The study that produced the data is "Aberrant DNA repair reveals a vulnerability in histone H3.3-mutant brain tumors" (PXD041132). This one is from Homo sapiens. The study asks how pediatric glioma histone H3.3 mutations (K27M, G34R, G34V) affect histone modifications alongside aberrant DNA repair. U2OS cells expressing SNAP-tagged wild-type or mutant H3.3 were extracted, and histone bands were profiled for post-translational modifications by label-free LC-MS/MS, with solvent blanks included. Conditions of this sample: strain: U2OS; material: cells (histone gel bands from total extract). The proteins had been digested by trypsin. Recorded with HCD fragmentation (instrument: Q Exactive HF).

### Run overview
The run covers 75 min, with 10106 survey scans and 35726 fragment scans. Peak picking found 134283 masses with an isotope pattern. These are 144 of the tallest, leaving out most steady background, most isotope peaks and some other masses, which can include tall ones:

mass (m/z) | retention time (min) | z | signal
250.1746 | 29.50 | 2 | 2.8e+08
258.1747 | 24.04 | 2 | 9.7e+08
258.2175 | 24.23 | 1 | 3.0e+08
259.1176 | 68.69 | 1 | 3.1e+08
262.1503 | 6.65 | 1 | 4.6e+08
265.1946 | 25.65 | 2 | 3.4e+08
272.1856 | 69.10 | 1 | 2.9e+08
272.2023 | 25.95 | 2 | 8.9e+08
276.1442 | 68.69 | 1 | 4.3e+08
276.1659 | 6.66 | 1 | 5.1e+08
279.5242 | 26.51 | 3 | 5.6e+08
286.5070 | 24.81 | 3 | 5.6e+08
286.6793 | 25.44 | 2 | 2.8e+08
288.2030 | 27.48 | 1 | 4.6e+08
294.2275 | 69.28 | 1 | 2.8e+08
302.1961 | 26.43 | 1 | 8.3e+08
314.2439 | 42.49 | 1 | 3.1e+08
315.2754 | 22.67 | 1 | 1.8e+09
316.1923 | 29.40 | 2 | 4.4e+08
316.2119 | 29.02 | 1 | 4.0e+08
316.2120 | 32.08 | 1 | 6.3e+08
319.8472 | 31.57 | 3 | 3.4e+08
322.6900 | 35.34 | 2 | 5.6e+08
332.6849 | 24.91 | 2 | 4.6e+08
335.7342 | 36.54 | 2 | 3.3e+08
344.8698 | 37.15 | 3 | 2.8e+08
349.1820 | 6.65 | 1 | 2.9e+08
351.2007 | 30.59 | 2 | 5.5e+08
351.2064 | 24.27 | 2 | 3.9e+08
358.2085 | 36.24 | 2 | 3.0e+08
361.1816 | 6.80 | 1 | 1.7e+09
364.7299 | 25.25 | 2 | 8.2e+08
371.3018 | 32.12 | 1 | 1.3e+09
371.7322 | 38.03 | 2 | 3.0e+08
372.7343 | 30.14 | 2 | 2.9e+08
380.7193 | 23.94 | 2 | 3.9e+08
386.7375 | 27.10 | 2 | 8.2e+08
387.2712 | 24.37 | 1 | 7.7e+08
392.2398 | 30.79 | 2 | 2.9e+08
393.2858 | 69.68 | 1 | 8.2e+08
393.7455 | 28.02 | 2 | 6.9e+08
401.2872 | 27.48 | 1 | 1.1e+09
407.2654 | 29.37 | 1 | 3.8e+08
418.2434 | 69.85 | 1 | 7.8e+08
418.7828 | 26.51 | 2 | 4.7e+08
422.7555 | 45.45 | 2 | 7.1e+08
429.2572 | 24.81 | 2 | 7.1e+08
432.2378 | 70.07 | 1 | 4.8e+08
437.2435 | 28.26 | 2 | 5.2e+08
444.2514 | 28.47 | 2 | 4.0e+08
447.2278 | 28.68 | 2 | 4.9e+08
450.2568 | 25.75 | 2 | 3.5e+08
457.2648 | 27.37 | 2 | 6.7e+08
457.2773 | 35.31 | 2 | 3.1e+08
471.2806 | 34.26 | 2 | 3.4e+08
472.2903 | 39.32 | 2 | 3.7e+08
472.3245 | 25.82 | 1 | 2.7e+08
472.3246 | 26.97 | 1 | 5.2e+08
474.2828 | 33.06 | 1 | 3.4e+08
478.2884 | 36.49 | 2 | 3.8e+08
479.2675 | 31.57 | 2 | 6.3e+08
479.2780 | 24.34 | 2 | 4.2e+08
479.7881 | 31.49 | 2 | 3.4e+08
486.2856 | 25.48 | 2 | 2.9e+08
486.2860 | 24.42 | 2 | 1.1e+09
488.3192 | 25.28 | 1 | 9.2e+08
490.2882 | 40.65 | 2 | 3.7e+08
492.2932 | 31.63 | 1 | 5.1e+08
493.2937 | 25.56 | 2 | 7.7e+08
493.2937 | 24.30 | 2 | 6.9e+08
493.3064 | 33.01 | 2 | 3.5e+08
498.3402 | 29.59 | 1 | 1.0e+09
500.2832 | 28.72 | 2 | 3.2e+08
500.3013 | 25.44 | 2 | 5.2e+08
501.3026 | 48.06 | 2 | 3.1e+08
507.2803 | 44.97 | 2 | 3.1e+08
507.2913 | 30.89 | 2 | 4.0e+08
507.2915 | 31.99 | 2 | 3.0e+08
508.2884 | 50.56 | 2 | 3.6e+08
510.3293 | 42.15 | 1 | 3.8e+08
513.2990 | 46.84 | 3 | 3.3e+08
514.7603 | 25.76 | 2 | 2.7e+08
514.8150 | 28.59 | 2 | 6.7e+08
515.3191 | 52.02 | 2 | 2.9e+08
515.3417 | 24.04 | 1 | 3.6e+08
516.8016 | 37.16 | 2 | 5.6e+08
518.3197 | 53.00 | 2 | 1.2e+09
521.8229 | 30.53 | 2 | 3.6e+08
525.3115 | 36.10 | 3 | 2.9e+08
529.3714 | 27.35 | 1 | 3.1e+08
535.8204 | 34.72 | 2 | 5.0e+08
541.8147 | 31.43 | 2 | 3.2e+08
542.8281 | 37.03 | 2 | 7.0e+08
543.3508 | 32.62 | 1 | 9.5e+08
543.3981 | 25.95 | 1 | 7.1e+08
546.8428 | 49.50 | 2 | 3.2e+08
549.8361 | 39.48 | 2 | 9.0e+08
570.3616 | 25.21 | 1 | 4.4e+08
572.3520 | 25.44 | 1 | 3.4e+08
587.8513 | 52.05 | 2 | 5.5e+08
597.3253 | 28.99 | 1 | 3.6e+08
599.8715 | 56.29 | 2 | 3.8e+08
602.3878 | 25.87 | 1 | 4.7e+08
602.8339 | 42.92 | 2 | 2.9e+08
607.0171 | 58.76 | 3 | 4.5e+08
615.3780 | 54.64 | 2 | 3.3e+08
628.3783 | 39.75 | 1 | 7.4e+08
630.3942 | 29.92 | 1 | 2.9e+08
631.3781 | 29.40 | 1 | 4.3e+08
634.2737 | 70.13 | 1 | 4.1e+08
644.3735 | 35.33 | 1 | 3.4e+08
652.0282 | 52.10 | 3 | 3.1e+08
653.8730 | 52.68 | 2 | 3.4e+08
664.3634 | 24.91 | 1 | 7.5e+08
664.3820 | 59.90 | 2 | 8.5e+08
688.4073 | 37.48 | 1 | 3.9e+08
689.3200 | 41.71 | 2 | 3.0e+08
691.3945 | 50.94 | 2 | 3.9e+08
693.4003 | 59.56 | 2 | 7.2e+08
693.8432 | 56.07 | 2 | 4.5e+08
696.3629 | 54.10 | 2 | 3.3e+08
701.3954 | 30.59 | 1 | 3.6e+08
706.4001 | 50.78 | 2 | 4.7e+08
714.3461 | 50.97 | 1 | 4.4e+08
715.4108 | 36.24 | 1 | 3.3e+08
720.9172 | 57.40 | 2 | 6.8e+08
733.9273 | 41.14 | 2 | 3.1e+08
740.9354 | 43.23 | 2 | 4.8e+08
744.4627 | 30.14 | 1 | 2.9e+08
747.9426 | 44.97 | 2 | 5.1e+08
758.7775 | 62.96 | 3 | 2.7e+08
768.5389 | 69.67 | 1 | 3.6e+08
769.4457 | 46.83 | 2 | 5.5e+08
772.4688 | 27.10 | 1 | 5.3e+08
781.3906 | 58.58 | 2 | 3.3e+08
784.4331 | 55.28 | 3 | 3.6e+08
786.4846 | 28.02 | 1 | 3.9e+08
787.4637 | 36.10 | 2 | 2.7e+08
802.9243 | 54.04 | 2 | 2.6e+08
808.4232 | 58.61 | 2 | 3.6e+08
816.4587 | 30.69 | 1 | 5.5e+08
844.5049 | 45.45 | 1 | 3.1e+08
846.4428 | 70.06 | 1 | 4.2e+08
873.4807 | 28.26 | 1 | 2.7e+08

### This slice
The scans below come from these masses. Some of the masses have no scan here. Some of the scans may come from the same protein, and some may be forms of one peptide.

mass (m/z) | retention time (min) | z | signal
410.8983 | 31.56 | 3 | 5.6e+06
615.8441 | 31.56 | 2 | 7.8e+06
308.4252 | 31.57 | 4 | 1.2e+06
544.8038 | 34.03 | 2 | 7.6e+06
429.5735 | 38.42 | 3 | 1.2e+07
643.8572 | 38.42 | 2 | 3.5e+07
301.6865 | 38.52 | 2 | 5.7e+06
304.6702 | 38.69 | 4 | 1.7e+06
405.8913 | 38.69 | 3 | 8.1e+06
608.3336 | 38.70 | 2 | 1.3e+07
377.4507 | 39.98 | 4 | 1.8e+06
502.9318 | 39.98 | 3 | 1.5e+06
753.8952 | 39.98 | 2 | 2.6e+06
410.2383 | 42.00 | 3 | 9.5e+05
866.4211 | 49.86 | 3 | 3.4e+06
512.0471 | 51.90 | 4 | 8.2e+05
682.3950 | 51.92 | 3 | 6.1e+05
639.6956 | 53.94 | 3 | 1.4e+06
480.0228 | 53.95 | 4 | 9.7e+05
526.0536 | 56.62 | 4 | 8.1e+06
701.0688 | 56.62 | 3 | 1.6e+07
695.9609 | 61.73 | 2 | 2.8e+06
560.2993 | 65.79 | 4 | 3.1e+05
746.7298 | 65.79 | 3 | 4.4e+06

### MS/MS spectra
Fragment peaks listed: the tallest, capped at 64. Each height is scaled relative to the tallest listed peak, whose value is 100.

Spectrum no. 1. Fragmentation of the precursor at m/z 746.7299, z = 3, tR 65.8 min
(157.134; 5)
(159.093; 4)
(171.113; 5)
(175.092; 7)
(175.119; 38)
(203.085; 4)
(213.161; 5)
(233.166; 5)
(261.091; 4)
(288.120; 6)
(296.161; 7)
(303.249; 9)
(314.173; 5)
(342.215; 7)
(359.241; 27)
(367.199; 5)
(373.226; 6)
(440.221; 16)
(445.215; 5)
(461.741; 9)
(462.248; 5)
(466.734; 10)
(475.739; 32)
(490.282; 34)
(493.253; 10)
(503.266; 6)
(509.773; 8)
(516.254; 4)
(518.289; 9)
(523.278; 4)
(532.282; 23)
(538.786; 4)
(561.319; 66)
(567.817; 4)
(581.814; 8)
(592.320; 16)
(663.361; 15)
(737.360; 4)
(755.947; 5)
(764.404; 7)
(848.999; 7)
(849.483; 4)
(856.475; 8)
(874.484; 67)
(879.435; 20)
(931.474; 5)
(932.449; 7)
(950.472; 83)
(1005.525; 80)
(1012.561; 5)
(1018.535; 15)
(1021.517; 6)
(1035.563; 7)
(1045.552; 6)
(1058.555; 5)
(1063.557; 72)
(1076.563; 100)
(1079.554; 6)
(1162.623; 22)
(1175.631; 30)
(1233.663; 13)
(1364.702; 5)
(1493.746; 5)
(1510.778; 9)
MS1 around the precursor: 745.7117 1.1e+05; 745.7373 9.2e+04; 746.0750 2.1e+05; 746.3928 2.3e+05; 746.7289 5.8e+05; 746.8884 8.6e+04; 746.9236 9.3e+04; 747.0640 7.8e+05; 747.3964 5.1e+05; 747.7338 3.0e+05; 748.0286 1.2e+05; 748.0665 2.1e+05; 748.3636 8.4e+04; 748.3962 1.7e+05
ID: GLGHQVATDALVAMEK[+56.0262]AMK[+56.0262]R 0.90
Source protein: RNA-splicing ligase RtcB homolog (RTCB, Q9Y3I0)
Peak annotations: 171.11 -> b2, 175.09 -> int. AM-CO, 175.12 -> y1, 203.09 -> int. AM, 213.16 -> int. LV, 261.09 -> int. ME, 288.12 -> int. ATD, 296.16 -> int. EK[+56.0262]-H2O, 314.17 -> int. EK[+56.0262], 342.22 -> y2-NH3, 359.24 -> y2, 373.23 -> y5^2, 440.22 -> b9^2, 445.22 -> int. MEK[+56.0262], 466.73 -> b10-H2O^2, 475.74 -> b10^2, 490.28 -> y3, 493.25 -> b5, 503.27 -> y7^2, 516.25 -> int. AMEK[+56.0262], 523.28 -> b11-H2O^2, 532.28 -> b11^2, 538.79 -> y8^2, 561.32 -> y4, 581.81 -> b12^2, 592.32 -> b6, 663.36 -> b7, 764.40 -> b8, 856.48 -> y6-H2O, 874.48 -> y6, 879.44 -> b9, 931.47 -> b18-H2O^2, 950.47 -> b10, 1005.53 -> y7, 1035.56 -> a11, 1045.55 -> b11-H2O, 1058.56 -> y8-H2O, 1063.56 -> b11, 1076.56 -> y8, 1162.62 -> b12, 1175.63 -> y9, 1233.66 -> b13, 1364.70 -> b14, 1493.75 -> b15

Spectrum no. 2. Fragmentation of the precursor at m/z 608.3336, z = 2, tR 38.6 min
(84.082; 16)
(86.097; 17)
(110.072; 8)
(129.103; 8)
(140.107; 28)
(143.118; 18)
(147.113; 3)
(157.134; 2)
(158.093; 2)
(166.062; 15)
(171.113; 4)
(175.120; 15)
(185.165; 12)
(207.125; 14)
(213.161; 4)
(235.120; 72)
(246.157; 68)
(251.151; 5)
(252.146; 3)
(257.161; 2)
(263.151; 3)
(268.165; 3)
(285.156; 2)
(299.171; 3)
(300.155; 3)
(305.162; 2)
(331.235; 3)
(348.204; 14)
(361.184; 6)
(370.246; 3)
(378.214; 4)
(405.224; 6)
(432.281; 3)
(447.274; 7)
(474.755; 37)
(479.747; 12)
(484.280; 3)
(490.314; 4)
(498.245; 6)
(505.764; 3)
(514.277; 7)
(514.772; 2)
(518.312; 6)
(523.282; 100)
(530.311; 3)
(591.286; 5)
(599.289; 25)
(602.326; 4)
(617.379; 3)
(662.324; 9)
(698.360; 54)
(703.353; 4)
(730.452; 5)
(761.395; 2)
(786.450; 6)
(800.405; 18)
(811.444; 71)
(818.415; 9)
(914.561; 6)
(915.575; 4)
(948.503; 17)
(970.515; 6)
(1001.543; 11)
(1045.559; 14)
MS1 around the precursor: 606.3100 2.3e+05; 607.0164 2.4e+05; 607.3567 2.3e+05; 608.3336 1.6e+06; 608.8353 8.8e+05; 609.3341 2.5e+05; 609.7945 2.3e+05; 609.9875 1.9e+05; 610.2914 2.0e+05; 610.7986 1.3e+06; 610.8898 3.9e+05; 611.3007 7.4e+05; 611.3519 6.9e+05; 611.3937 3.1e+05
ID: GIPHLVTHDAR 0.99
Source protein: Small ribosomal subunit protein eS4, X isoform (RPS4X, P62701) (or a close relative)
Peak annotations: 86.10 -> imm. L/I, 110.07 -> imm. H, 143.12 -> a2, 158.09 -> y1-NH3, 171.11 -> b2, 175.12 -> y1, 185.17 -> int. LV-CO, 207.13 -> int. PH-CO, 213.16 -> int. LV, 235.12 -> int. PH, 246.16 -> y2, 251.15 -> int. HL, 268.17 -> b3, 348.20 -> int. IPH, 361.18 -> y3, 405.22 -> b4, 447.27 -> int. PHLV, 474.76 -> y8^2, 490.31 -> a5, 498.25 -> y4, 514.28 -> y9-H2O^2, 514.77 -> y9-NH3^2, 518.31 -> b5, 523.28 -> y9^2, 599.29 -> y5, 617.38 -> b6, 698.36 -> y6, 811.44 -> y7, 948.50 -> y8, 970.52 -> b9, 1045.56 -> y9

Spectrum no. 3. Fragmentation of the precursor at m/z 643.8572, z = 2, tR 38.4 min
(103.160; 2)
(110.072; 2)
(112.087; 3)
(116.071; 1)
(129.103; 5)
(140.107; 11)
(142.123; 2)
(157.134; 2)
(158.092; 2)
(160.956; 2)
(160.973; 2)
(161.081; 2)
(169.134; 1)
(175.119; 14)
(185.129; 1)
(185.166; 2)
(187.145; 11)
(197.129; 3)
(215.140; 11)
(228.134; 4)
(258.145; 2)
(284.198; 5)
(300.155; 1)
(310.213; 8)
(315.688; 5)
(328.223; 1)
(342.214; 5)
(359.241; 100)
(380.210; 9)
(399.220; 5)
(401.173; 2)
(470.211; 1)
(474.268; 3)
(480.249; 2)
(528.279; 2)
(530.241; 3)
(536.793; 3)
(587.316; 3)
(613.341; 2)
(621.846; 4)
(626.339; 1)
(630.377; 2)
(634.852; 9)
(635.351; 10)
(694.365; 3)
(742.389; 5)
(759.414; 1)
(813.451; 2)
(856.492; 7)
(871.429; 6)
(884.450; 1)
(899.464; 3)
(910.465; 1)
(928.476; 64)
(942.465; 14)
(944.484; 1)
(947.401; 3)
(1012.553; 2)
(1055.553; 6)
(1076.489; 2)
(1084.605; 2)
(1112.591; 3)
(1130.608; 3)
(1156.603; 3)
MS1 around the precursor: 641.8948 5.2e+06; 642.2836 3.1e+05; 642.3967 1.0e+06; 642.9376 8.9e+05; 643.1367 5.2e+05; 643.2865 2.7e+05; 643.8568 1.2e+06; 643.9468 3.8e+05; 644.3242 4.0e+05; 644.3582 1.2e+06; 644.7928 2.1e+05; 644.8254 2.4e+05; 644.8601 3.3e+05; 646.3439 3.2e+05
ID: LTIAEERDK[+56.0262]R 0.90
Source protein: Small ribosomal subunit protein eS4, X isoform (RPS4X, P62701) (or a close relative)
Peak annotations: 112.09 -> imm. R-NH3, 157.13 -> int. IA-CO, 158.09 -> y1-NH3, 175.12 -> y1, 185.13 -> int. IA, 187.15 -> a2, 197.13 -> b2-H2O, 215.14 -> b2, 300.16 -> int. DK[+56.0262], 310.21 -> b3-H2O, 328.22 -> b3, 342.21 -> y2-NH3, 359.24 -> y2, 380.21 -> y5^2, 474.27 -> y3, 480.25 -> y7^2, 528.28 -> y8-NH3^2, 536.79 -> y8^2, 587.32 -> y9^2, 613.34 -> y4-NH3, 634.85 -> p-H2O^2, 635.35 -> p-NH3^2, 742.39 -> y5-NH3, 759.41 -> y5, 813.45 -> b7, 871.43 -> y6-NH3, 910.47 -> b8-H2O, 928.48 -> b8, 942.47 -> y7-NH3, 1055.55 -> y8-NH3, 1084.61 -> a9, 1112.59 -> b9, 1156.60 -> y9-NH3

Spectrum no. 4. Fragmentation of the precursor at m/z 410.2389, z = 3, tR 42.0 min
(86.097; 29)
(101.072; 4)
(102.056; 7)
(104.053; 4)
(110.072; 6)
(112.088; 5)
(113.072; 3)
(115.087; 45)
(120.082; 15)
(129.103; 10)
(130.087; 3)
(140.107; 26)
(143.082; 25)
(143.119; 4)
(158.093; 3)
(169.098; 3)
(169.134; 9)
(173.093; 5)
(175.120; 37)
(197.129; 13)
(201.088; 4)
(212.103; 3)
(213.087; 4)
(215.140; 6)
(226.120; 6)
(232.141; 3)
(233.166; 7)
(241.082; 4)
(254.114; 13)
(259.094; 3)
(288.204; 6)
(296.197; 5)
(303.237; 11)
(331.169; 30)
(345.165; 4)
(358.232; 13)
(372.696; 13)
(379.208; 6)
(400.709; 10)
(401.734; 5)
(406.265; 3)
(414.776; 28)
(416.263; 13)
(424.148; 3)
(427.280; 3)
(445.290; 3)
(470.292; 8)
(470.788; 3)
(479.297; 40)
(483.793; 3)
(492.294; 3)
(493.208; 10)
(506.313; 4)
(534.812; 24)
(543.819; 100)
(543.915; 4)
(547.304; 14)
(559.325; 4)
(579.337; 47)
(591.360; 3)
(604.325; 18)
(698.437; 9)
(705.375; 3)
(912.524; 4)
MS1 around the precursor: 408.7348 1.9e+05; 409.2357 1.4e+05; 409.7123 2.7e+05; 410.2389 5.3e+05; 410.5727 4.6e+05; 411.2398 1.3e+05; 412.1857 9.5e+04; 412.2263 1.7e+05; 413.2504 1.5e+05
ID: AAEELSK[+56.0262]LRR 0.90
Source protein: Programmed cell death 6-interacting protein (PDCD6IP, Q8WUM4)
Peak annotations: 86.10 -> imm. L/I, 102.06 -> imm. E, 112.09 -> imm. R-NH3, 115.09 -> a2, 143.08 -> b2, 158.09 -> y1-NH3, 173.09 -> int. AE-CO, 175.12 -> y1, 201.09 -> int. AE, 241.08 -> int. EE-H2O, 254.11 -> b3-H2O, 259.09 -> int. EE, 358.23 -> y5^2, 406.27 -> y6-NH3^2, 414.78 -> y6^2, 427.28 -> y3-NH3, 470.29 -> y7-H2O^2, 470.79 -> y7-NH3^2, 479.30 -> y7^2, 534.81 -> y8-H2O^2, 543.82 -> y8^2, 579.34 -> y9^2, 698.44 -> y5-NH3

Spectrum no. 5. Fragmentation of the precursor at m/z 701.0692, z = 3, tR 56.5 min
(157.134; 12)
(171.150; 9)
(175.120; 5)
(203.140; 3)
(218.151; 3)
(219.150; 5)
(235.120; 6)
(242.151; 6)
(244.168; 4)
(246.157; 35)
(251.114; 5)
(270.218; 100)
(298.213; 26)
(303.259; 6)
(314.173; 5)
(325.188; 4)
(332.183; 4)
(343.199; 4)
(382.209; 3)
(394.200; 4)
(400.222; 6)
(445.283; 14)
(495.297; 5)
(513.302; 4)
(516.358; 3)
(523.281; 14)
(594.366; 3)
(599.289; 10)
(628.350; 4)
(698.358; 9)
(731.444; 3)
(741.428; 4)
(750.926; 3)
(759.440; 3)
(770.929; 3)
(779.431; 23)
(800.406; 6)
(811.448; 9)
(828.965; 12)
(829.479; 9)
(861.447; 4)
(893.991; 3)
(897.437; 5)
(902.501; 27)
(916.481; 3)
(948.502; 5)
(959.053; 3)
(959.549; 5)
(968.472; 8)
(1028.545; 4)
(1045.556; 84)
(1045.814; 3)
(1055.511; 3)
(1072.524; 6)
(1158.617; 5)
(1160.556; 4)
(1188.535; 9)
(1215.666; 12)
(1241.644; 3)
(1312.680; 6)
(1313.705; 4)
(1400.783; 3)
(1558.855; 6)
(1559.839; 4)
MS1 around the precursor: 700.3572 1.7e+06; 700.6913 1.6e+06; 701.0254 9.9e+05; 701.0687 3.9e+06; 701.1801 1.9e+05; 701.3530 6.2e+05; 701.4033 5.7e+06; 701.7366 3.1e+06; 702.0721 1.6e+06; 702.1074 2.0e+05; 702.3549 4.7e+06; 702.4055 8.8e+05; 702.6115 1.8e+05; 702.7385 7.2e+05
Relative to scan 2, this peptide measures about 885.53 Da heavier. The peaks in common include that scan's y1, y2, y5, y6, y7, y8, y9 and y9^2.
ID: K[+56.0262]IFVGTK[+56.0262]GIPHLVTHDAR 0.90
Source protein: Small ribosomal subunit protein eS4, X isoform (RPS4X, P62701)
Peak annotations: 157.13 -> a1, 175.12 -> y1, 235.12 -> int. PH, 242.15 -> int. K[+56.0262]G, 246.16 -> y2, 270.22 -> a2, 298.21 -> b2, 343.20 -> b6-NH3^2, 400.22 -> int. GTK[+56.0262]G, 445.28 -> b3, 523.28 -> y9^2, 599.29 -> y5, 698.36 -> y6, 750.93 -> y13^2, 770.93 -> y14-NH3^2, 779.43 -> y14^2, 811.45 -> y7, 828.97 -> y15^2, 893.99 -> y16-NH3^2, 902.50 -> y16^2, 948.50 -> y8, 959.05 -> y17^2, 959.55 -> y17^2 iso1, 1028.55 -> y9-NH3, 1045.56 -> y9, 1215.67 -> y11

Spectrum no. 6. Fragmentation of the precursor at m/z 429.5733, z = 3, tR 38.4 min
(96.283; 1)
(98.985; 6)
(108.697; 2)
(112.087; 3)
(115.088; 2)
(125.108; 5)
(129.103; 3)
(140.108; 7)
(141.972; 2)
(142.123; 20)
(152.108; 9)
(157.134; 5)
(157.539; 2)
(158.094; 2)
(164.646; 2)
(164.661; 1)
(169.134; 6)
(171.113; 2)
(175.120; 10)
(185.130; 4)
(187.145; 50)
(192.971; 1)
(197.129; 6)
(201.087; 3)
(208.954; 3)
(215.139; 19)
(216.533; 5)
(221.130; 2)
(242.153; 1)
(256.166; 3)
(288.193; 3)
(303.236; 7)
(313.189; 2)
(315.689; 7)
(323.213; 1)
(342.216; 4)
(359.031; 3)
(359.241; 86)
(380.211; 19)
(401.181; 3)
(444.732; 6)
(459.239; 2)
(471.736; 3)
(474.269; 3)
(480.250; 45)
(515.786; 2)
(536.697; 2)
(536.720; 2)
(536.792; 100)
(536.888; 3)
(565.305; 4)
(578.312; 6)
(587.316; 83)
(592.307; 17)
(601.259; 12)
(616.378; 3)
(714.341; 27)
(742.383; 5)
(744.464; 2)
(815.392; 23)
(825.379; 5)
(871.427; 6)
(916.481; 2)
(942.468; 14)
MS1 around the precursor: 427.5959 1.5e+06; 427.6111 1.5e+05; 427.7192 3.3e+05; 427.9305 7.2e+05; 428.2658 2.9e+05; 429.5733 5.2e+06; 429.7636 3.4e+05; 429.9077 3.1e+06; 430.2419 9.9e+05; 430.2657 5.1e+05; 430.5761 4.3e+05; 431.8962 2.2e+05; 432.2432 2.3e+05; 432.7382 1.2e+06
The same neutral mass as scan 3, at another charge and at about the same time. Recurring here: scan 3's b2, y1, y2, y3, y5^2, y7^2, y8^2 and y9^2.
ID: LTIAEERDK[+56.0262]R 0.90
Source protein: Small ribosomal subunit protein eS4, X isoform (RPS4X, P62701) (or a close relative)
Peak annotations: 112.09 -> imm. R-NH3, 157.13 -> int. IA-CO, 158.09 -> y1-NH3, 175.12 -> y1, 185.13 -> int. IA, 187.15 -> a2, 197.13 -> b2-H2O, 201.09 -> int. AE, 215.14 -> b2, 315.69 -> y4^2, 342.22 -> y2-NH3, 359.24 -> y2, 380.21 -> y5^2, 401.18 -> int. ERD, 444.73 -> y6^2, 471.74 -> y7-NH3^2, 474.27 -> y3, 480.25 -> y7^2, 536.79 -> y8^2, 578.31 -> y9-H2O^2, 587.32 -> y9^2, 742.38 -> y5-NH3, 871.43 -> y6-NH3, 942.47 -> y7-NH3

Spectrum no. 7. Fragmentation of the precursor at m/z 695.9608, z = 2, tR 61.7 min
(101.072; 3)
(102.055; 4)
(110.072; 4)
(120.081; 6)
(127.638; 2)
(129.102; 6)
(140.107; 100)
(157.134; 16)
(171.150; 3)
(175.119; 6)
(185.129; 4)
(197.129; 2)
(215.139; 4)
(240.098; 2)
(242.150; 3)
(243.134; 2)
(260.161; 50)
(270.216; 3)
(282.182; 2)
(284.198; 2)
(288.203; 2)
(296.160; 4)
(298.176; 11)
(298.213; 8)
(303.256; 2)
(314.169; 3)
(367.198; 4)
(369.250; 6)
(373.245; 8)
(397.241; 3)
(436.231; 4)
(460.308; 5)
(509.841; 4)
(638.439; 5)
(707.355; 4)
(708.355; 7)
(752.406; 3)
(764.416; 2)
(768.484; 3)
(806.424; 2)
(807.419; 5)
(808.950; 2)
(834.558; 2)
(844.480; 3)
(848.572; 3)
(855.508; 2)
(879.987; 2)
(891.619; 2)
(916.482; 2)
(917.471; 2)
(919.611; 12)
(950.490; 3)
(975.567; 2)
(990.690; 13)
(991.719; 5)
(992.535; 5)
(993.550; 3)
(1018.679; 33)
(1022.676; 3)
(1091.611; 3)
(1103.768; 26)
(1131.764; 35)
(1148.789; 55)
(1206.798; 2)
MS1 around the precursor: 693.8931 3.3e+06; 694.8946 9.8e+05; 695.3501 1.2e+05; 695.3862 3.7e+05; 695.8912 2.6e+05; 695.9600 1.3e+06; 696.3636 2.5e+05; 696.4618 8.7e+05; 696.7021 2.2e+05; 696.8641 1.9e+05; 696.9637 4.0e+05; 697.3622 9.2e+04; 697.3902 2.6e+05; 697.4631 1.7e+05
ID: AIK[+56.0262]LRPIAVIK[+56.0262]G 0.90
Source protein: RNA-splicing ligase RtcB homolog (RTCB, Q9Y3I0)
Peak annotations: 157.13 -> a2, 185.13 -> b2, 242.15 -> y2-H2O, 243.13 -> y2-NH3, 260.16 -> y2, 282.18 -> int. PIA, 284.20 -> int. IAV, 369.25 -> b3, 373.25 -> y3, 460.31 -> b8^2, 509.84 -> b9^2, 638.44 -> b5, 848.57 -> b7, 891.62 -> a8, 919.61 -> b8, 990.69 -> a9, 1018.68 -> b9, 1022.68 -> y9, 1103.77 -> a10, 1131.76 -> b10, 1206.80 -> y10

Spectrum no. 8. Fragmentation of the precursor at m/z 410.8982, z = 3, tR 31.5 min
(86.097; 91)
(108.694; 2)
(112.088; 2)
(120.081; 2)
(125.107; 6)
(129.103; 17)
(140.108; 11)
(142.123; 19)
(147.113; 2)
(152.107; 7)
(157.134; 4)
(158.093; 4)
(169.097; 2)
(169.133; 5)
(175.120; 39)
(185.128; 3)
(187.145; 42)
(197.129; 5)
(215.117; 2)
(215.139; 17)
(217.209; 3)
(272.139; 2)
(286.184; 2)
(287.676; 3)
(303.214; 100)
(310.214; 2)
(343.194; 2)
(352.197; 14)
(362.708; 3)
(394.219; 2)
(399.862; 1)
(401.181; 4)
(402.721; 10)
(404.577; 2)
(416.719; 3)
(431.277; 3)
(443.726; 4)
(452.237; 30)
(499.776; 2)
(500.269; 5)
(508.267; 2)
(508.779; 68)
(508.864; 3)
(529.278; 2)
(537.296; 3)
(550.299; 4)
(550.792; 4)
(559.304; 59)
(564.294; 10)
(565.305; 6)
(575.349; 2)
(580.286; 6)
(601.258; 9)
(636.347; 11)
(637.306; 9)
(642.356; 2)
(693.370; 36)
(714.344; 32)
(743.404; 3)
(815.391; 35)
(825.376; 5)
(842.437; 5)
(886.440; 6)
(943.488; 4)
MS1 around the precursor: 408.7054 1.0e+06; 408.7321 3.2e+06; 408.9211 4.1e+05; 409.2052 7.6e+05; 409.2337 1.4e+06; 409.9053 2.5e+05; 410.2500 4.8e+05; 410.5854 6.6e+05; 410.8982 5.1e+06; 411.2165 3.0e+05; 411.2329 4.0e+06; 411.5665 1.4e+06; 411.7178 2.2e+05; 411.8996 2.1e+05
Compared with scan 6, the neutral mass is about 56.03 Da lighter. Recurring here: that scan's b2 and y1. Moved by the same mass, divided by the ion's charge: scan 6's y2 to 303.21, y4^2 to 287.68, y5^2 to 352.20, y6^2 to 416.72, y7^2 to 452.24.
ID: LTIAEERDKR 0.99
Source protein: Small ribosomal subunit protein eS4, X isoform (RPS4X, P62701) (or a close relative)
Peak annotations: 86.10 -> imm. L/I, 112.09 -> imm. R-NH3, 157.13 -> int. IA-CO, 158.09 -> y1-NH3, 175.12 -> y1, 185.13 -> int. IA, 187.15 -> a2, 197.13 -> b2-H2O, 215.14 -> b2, 272.14 -> int. RD, 287.68 -> y4^2, 303.21 -> y2, 310.21 -> b3-H2O, 343.19 -> y5-H2O^2, 352.20 -> y5^2, 401.18 -> int. ERD, 416.72 -> y6^2, 443.73 -> y7-NH3^2, 452.24 -> y7^2, 499.78 -> y8-H2O^2, 500.27 -> y8-NH3^2, 508.78 -> y8^2, 529.28 -> int. ERDK, 550.30 -> y9-H2O^2, 550.79 -> y9-NH3^2, 559.30 -> y9^2, 886.44 -> y7-NH3

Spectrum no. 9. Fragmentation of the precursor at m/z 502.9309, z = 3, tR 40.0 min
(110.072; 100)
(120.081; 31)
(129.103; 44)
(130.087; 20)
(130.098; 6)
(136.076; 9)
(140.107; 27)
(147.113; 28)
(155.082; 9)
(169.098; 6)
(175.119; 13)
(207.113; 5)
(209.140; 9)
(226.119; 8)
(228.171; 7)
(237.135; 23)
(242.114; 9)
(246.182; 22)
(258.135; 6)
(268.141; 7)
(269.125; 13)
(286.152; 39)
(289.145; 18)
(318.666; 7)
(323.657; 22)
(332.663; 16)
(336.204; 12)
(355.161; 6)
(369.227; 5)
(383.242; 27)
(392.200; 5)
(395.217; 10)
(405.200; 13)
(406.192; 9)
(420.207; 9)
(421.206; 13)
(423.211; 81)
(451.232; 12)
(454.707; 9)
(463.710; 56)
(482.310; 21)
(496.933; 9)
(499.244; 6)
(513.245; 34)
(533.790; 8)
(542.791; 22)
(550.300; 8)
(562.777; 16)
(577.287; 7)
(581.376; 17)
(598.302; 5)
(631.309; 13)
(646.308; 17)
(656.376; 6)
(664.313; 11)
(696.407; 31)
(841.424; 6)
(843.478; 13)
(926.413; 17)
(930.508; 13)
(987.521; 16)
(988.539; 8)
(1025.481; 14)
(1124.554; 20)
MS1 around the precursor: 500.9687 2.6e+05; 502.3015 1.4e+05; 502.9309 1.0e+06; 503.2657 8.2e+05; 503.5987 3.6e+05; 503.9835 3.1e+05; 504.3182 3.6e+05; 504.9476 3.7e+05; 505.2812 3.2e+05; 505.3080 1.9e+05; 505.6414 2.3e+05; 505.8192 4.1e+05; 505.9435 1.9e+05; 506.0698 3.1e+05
ID: ERHPGSFDVVHVK 0.99
Source protein: Small ribosomal subunit protein eS4, X isoform (RPS4X, P62701) (or a close relative)
Peak annotations: 110.07 -> imm. H, 120.08 -> imm. F, 129.10 -> y1-H2O, 130.09 -> y1-NH3, 147.11 -> y1, 155.08 -> int. PG, 209.14 -> int. VH-CO, 228.17 -> y2-H2O, 237.14 -> int. VH, 242.11 -> int. PGS, 246.18 -> y2, 268.14 -> b2-H2O, 269.13 -> b2-NH3, 286.15 -> b2, 289.15 -> b5^2, 323.66 -> b6-H2O^2, 332.66 -> b6^2, 336.20 -> int. VVH, 383.24 -> y3, 395.22 -> a3, 405.20 -> b3-H2O, 406.19 -> b7^2, 423.21 -> b3, 451.23 -> int. DVVH, 454.71 -> b8-H2O^2, 463.71 -> b8^2, 482.31 -> y4, 496.93 -> p-H2O^3, 513.25 -> b9^2, 533.79 -> y10-H2O^2, 542.79 -> y10^2, 562.78 -> b10^2, 577.29 -> b5, 581.38 -> y5, 631.31 -> b11^2, 646.31 -> b6-H2O, 664.31 -> b6, 696.41 -> y6, 843.48 -> y7, 926.41 -> b8, 930.51 -> y8, 987.52 -> y9, 1025.48 -> b9, 1124.55 -> b10

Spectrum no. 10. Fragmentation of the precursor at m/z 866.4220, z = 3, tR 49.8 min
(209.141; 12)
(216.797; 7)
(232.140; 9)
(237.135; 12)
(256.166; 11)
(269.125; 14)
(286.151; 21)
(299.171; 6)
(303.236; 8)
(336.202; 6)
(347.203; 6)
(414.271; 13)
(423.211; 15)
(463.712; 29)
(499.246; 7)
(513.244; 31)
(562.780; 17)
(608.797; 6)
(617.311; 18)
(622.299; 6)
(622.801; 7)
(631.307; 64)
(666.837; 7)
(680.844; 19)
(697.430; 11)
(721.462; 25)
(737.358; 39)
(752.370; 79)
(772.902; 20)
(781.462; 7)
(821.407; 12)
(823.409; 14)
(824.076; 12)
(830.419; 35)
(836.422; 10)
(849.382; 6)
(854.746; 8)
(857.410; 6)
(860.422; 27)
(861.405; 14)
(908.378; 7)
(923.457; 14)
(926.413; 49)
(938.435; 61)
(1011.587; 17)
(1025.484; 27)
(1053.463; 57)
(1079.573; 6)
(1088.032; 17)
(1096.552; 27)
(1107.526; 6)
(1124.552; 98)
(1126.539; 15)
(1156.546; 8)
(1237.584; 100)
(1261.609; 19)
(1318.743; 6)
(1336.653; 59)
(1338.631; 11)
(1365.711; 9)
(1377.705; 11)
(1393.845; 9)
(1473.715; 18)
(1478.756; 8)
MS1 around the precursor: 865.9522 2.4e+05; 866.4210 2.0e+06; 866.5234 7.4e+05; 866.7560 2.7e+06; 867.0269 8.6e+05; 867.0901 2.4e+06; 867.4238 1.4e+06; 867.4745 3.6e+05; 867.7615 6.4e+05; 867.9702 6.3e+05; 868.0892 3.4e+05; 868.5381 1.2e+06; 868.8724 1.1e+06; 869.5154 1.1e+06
ID: ERHPGSFDVVHVK[+57.0215]DANGNSFATR 0.30; or ERHPGSFDVVHVKD[+57.0215]ANGNSFATR 0.05
Positional isomers that this scan does not fully resolve.
Source protein: Small ribosomal subunit protein eS4, X isoform (RPS4X, P62701) (or a close relative), if the peptide is right
Peak annotations, taking the likeliest candidate: 209.14 -> int. VH-CO, 237.14 -> int. VH, 269.13 -> b2-NH3, 286.15 -> b2, 336.20 -> int. VVH, 347.20 -> y3, 423.21 -> b3, 463.71 -> b8^2, 513.24 -> b9^2, 562.78 -> b10^2, 622.30 -> b11-H2O^2, 622.80 -> b11-NH3^2, 631.31 -> b11^2, 680.84 -> b12^2, 737.36 -> y13^2, 752.37 -> y7, 823.41 -> y22^3, 836.42 -> y15^2, 849.38 -> y8-NH3, 860.42 -> p-H2O^3, 923.46 -> b16^2, 926.41 -> b8, 1025.48 -> b9, 1088.03 -> y20^2, 1096.55 -> a10, 1107.53 -> b10-NH3, 1124.55 -> b10, 1237.58 -> y11, 1261.61 -> b11, 1336.65 -> y12, 1473.72 -> y13

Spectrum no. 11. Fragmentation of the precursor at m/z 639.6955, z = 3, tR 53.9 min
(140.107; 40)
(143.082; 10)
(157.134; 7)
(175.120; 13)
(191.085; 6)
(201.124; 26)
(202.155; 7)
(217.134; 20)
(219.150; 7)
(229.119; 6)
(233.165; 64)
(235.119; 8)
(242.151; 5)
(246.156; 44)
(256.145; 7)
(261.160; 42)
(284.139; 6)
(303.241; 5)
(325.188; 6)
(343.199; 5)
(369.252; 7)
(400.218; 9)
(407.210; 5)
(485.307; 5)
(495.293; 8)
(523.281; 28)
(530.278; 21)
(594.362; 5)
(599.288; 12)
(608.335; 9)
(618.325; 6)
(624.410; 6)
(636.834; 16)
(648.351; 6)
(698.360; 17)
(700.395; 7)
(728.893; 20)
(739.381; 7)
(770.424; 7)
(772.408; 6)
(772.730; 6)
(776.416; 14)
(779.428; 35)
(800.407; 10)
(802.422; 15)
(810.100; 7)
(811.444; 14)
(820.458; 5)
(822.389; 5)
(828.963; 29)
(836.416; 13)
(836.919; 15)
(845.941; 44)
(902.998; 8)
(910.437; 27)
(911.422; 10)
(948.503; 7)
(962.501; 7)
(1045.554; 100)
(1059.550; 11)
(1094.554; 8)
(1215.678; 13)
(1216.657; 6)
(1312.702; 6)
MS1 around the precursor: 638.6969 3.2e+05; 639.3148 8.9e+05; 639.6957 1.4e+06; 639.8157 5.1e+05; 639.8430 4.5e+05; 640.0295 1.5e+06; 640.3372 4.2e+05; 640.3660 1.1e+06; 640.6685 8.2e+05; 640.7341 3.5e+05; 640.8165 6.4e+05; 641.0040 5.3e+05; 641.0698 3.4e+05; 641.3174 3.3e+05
Relative to scan 5, the neutral mass is about 184.12 Da lighter. Shared peaks include scan 5's y5, y6, y7, y8, y9, y9^2, y14^2 and y15^2. Moved by the same mass: scan 5's b3 to 261.16 (b2 here).
ID: IFVGTK[+56.0262]GIPHLVTHDAR 0.90
Source protein: Small ribosomal subunit protein eS4, X isoform (RPS4X, P62701)
Peak annotations: 175.12 -> y1, 201.12 -> int. VT, 233.17 -> a2, 235.12 -> int. PH, 242.15 -> int. K[+56.0262]G, 246.16 -> y2, 261.16 -> b2, 343.20 -> b6-NH3^2, 400.22 -> int. GTK[+56.0262]G, 523.28 -> y9^2, 599.29 -> y5, 608.34 -> y11^2, 698.36 -> y6, 700.40 -> y12^2, 779.43 -> y14^2, 811.44 -> y7, 820.46 -> y15-NH3^2, 828.96 -> y15^2, 948.50 -> y8, 1045.55 -> y9

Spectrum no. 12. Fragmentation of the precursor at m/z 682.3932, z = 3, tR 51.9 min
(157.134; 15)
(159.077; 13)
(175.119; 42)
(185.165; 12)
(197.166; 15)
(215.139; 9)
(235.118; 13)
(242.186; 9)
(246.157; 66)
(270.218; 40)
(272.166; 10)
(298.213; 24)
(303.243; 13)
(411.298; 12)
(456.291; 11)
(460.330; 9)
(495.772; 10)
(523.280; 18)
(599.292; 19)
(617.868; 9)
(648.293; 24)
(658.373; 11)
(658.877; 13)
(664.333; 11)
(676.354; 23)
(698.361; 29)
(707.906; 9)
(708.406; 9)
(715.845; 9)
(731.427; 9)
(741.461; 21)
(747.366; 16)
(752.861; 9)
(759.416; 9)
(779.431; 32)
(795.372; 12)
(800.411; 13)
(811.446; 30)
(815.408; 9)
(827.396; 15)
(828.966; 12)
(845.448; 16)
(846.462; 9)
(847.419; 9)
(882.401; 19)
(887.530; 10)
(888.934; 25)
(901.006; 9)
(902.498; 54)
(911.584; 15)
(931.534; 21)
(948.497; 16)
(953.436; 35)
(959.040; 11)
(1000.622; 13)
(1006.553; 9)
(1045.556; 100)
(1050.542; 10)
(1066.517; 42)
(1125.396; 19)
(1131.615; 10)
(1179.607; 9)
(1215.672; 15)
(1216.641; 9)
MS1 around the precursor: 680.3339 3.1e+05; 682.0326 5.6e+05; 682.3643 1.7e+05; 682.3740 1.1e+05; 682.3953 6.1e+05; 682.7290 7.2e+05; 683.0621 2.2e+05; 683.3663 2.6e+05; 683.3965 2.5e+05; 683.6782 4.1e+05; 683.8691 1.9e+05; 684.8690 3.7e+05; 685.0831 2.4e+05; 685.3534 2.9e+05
Against scan 5, this peptide measures about 56.03 Da lighter. The peaks in common include that scan's y8, y9, y9^2, y11, y14^2, y15^2, y16^2 and y17^2. Moved by the same mass: that scan's b2 to 242.19.
ID: KIFVGTK[+56.0262]GIPHLVTHDAR 0.85
Source protein: Small ribosomal subunit protein eS4, X isoform (RPS4X, P62701)
Peak annotations: 159.08 -> int. GT, 175.12 -> y1, 235.12 -> int. PH, 242.19 -> b2, 246.16 -> y2, 523.28 -> y9^2, 599.29 -> y5, 617.87 -> b11^2, 698.36 -> y6, 779.43 -> y14^2, 811.45 -> y7, 828.97 -> y15^2, 887.53 -> b8, 902.50 -> y16^2, 948.50 -> y8, 959.04 -> y17^2, 1000.62 -> b9, 1045.56 -> y9, 1215.67 -> y11

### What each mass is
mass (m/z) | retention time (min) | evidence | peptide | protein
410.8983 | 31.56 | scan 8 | LTIAEERDKR | RPS4X (or a close relative)
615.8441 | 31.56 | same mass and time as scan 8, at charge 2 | LTIAEERDKR | RPS4X (or a close relative)
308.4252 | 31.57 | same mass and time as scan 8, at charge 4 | LTIAEERDKR | RPS4X (or a close relative)
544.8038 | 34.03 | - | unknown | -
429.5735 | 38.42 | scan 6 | LTIAEERDK[+56.0262]R | RPS4X (or a close relative)
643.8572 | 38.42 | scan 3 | LTIAEERDK[+56.0262]R | RPS4X (or a close relative)
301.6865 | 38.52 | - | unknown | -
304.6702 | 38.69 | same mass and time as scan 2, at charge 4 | GIPHLVTHDAR | RPS4X (or a close relative)
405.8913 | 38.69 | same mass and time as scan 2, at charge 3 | GIPHLVTHDAR | RPS4X (or a close relative)
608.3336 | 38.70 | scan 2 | GIPHLVTHDAR | RPS4X (or a close relative)
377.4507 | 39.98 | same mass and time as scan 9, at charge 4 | ERHPGSFDVVHVK | RPS4X (or a close relative)
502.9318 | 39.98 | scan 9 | ERHPGSFDVVHVK | RPS4X (or a close relative)
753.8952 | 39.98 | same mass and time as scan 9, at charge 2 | ERHPGSFDVVHVK | RPS4X (or a close relative)
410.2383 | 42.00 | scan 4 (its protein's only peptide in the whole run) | AAEELSK[+56.0262]LRR | PDCD6IP (rests on one peptide)
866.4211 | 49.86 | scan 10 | ERHPGSFDVVHVK[+57.0215]DANGNSFATR (only a guess) | RPS4X (or a close relative), if the peptide is right
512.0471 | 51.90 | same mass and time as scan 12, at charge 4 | KIFVGTK[+56.0262]GIPHLVTHDAR | RPS4X
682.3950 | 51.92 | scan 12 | KIFVGTK[+56.0262]GIPHLVTHDAR | RPS4X
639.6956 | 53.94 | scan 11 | IFVGTK[+56.0262]GIPHLVTHDAR | RPS4X
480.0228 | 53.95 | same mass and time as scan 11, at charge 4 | IFVGTK[+56.0262]GIPHLVTHDAR | RPS4X
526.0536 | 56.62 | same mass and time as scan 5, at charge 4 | K[+56.0262]IFVGTK[+56.0262]GIPHLVTHDAR | RPS4X
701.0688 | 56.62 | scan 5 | K[+56.0262]IFVGTK[+56.0262]GIPHLVTHDAR | RPS4X
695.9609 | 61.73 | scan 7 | AIK[+56.0262]LRPIAVIK[+56.0262]G | RTCB
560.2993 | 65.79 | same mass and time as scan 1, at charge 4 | GLGHQVATDALVAMEK[+56.0262]AMK[+56.0262]R | RTCB
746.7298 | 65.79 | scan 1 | GLGHQVATDALVAMEK[+56.0262]AMK[+56.0262]R | RTCB

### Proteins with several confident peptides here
- Scans 1 and 7: 2 peptides of RNA-splicing ligase RtcB homolog (RTCB, Q9Y3I0). These scans cover residues 264-283 and 494-505 of its 505 residues.
- Scans 2, 3, 5, 6, 8, 9, 11 and 12: 5 peptides of Small ribosomal subunit protein eS4, X isoform (RPS4X, P62701). These scans cover residues 128-145, 199-211 and 246-255 of its 263 residues. 3 of the peptides could also come from a close relative. Scan 10 may belong here too.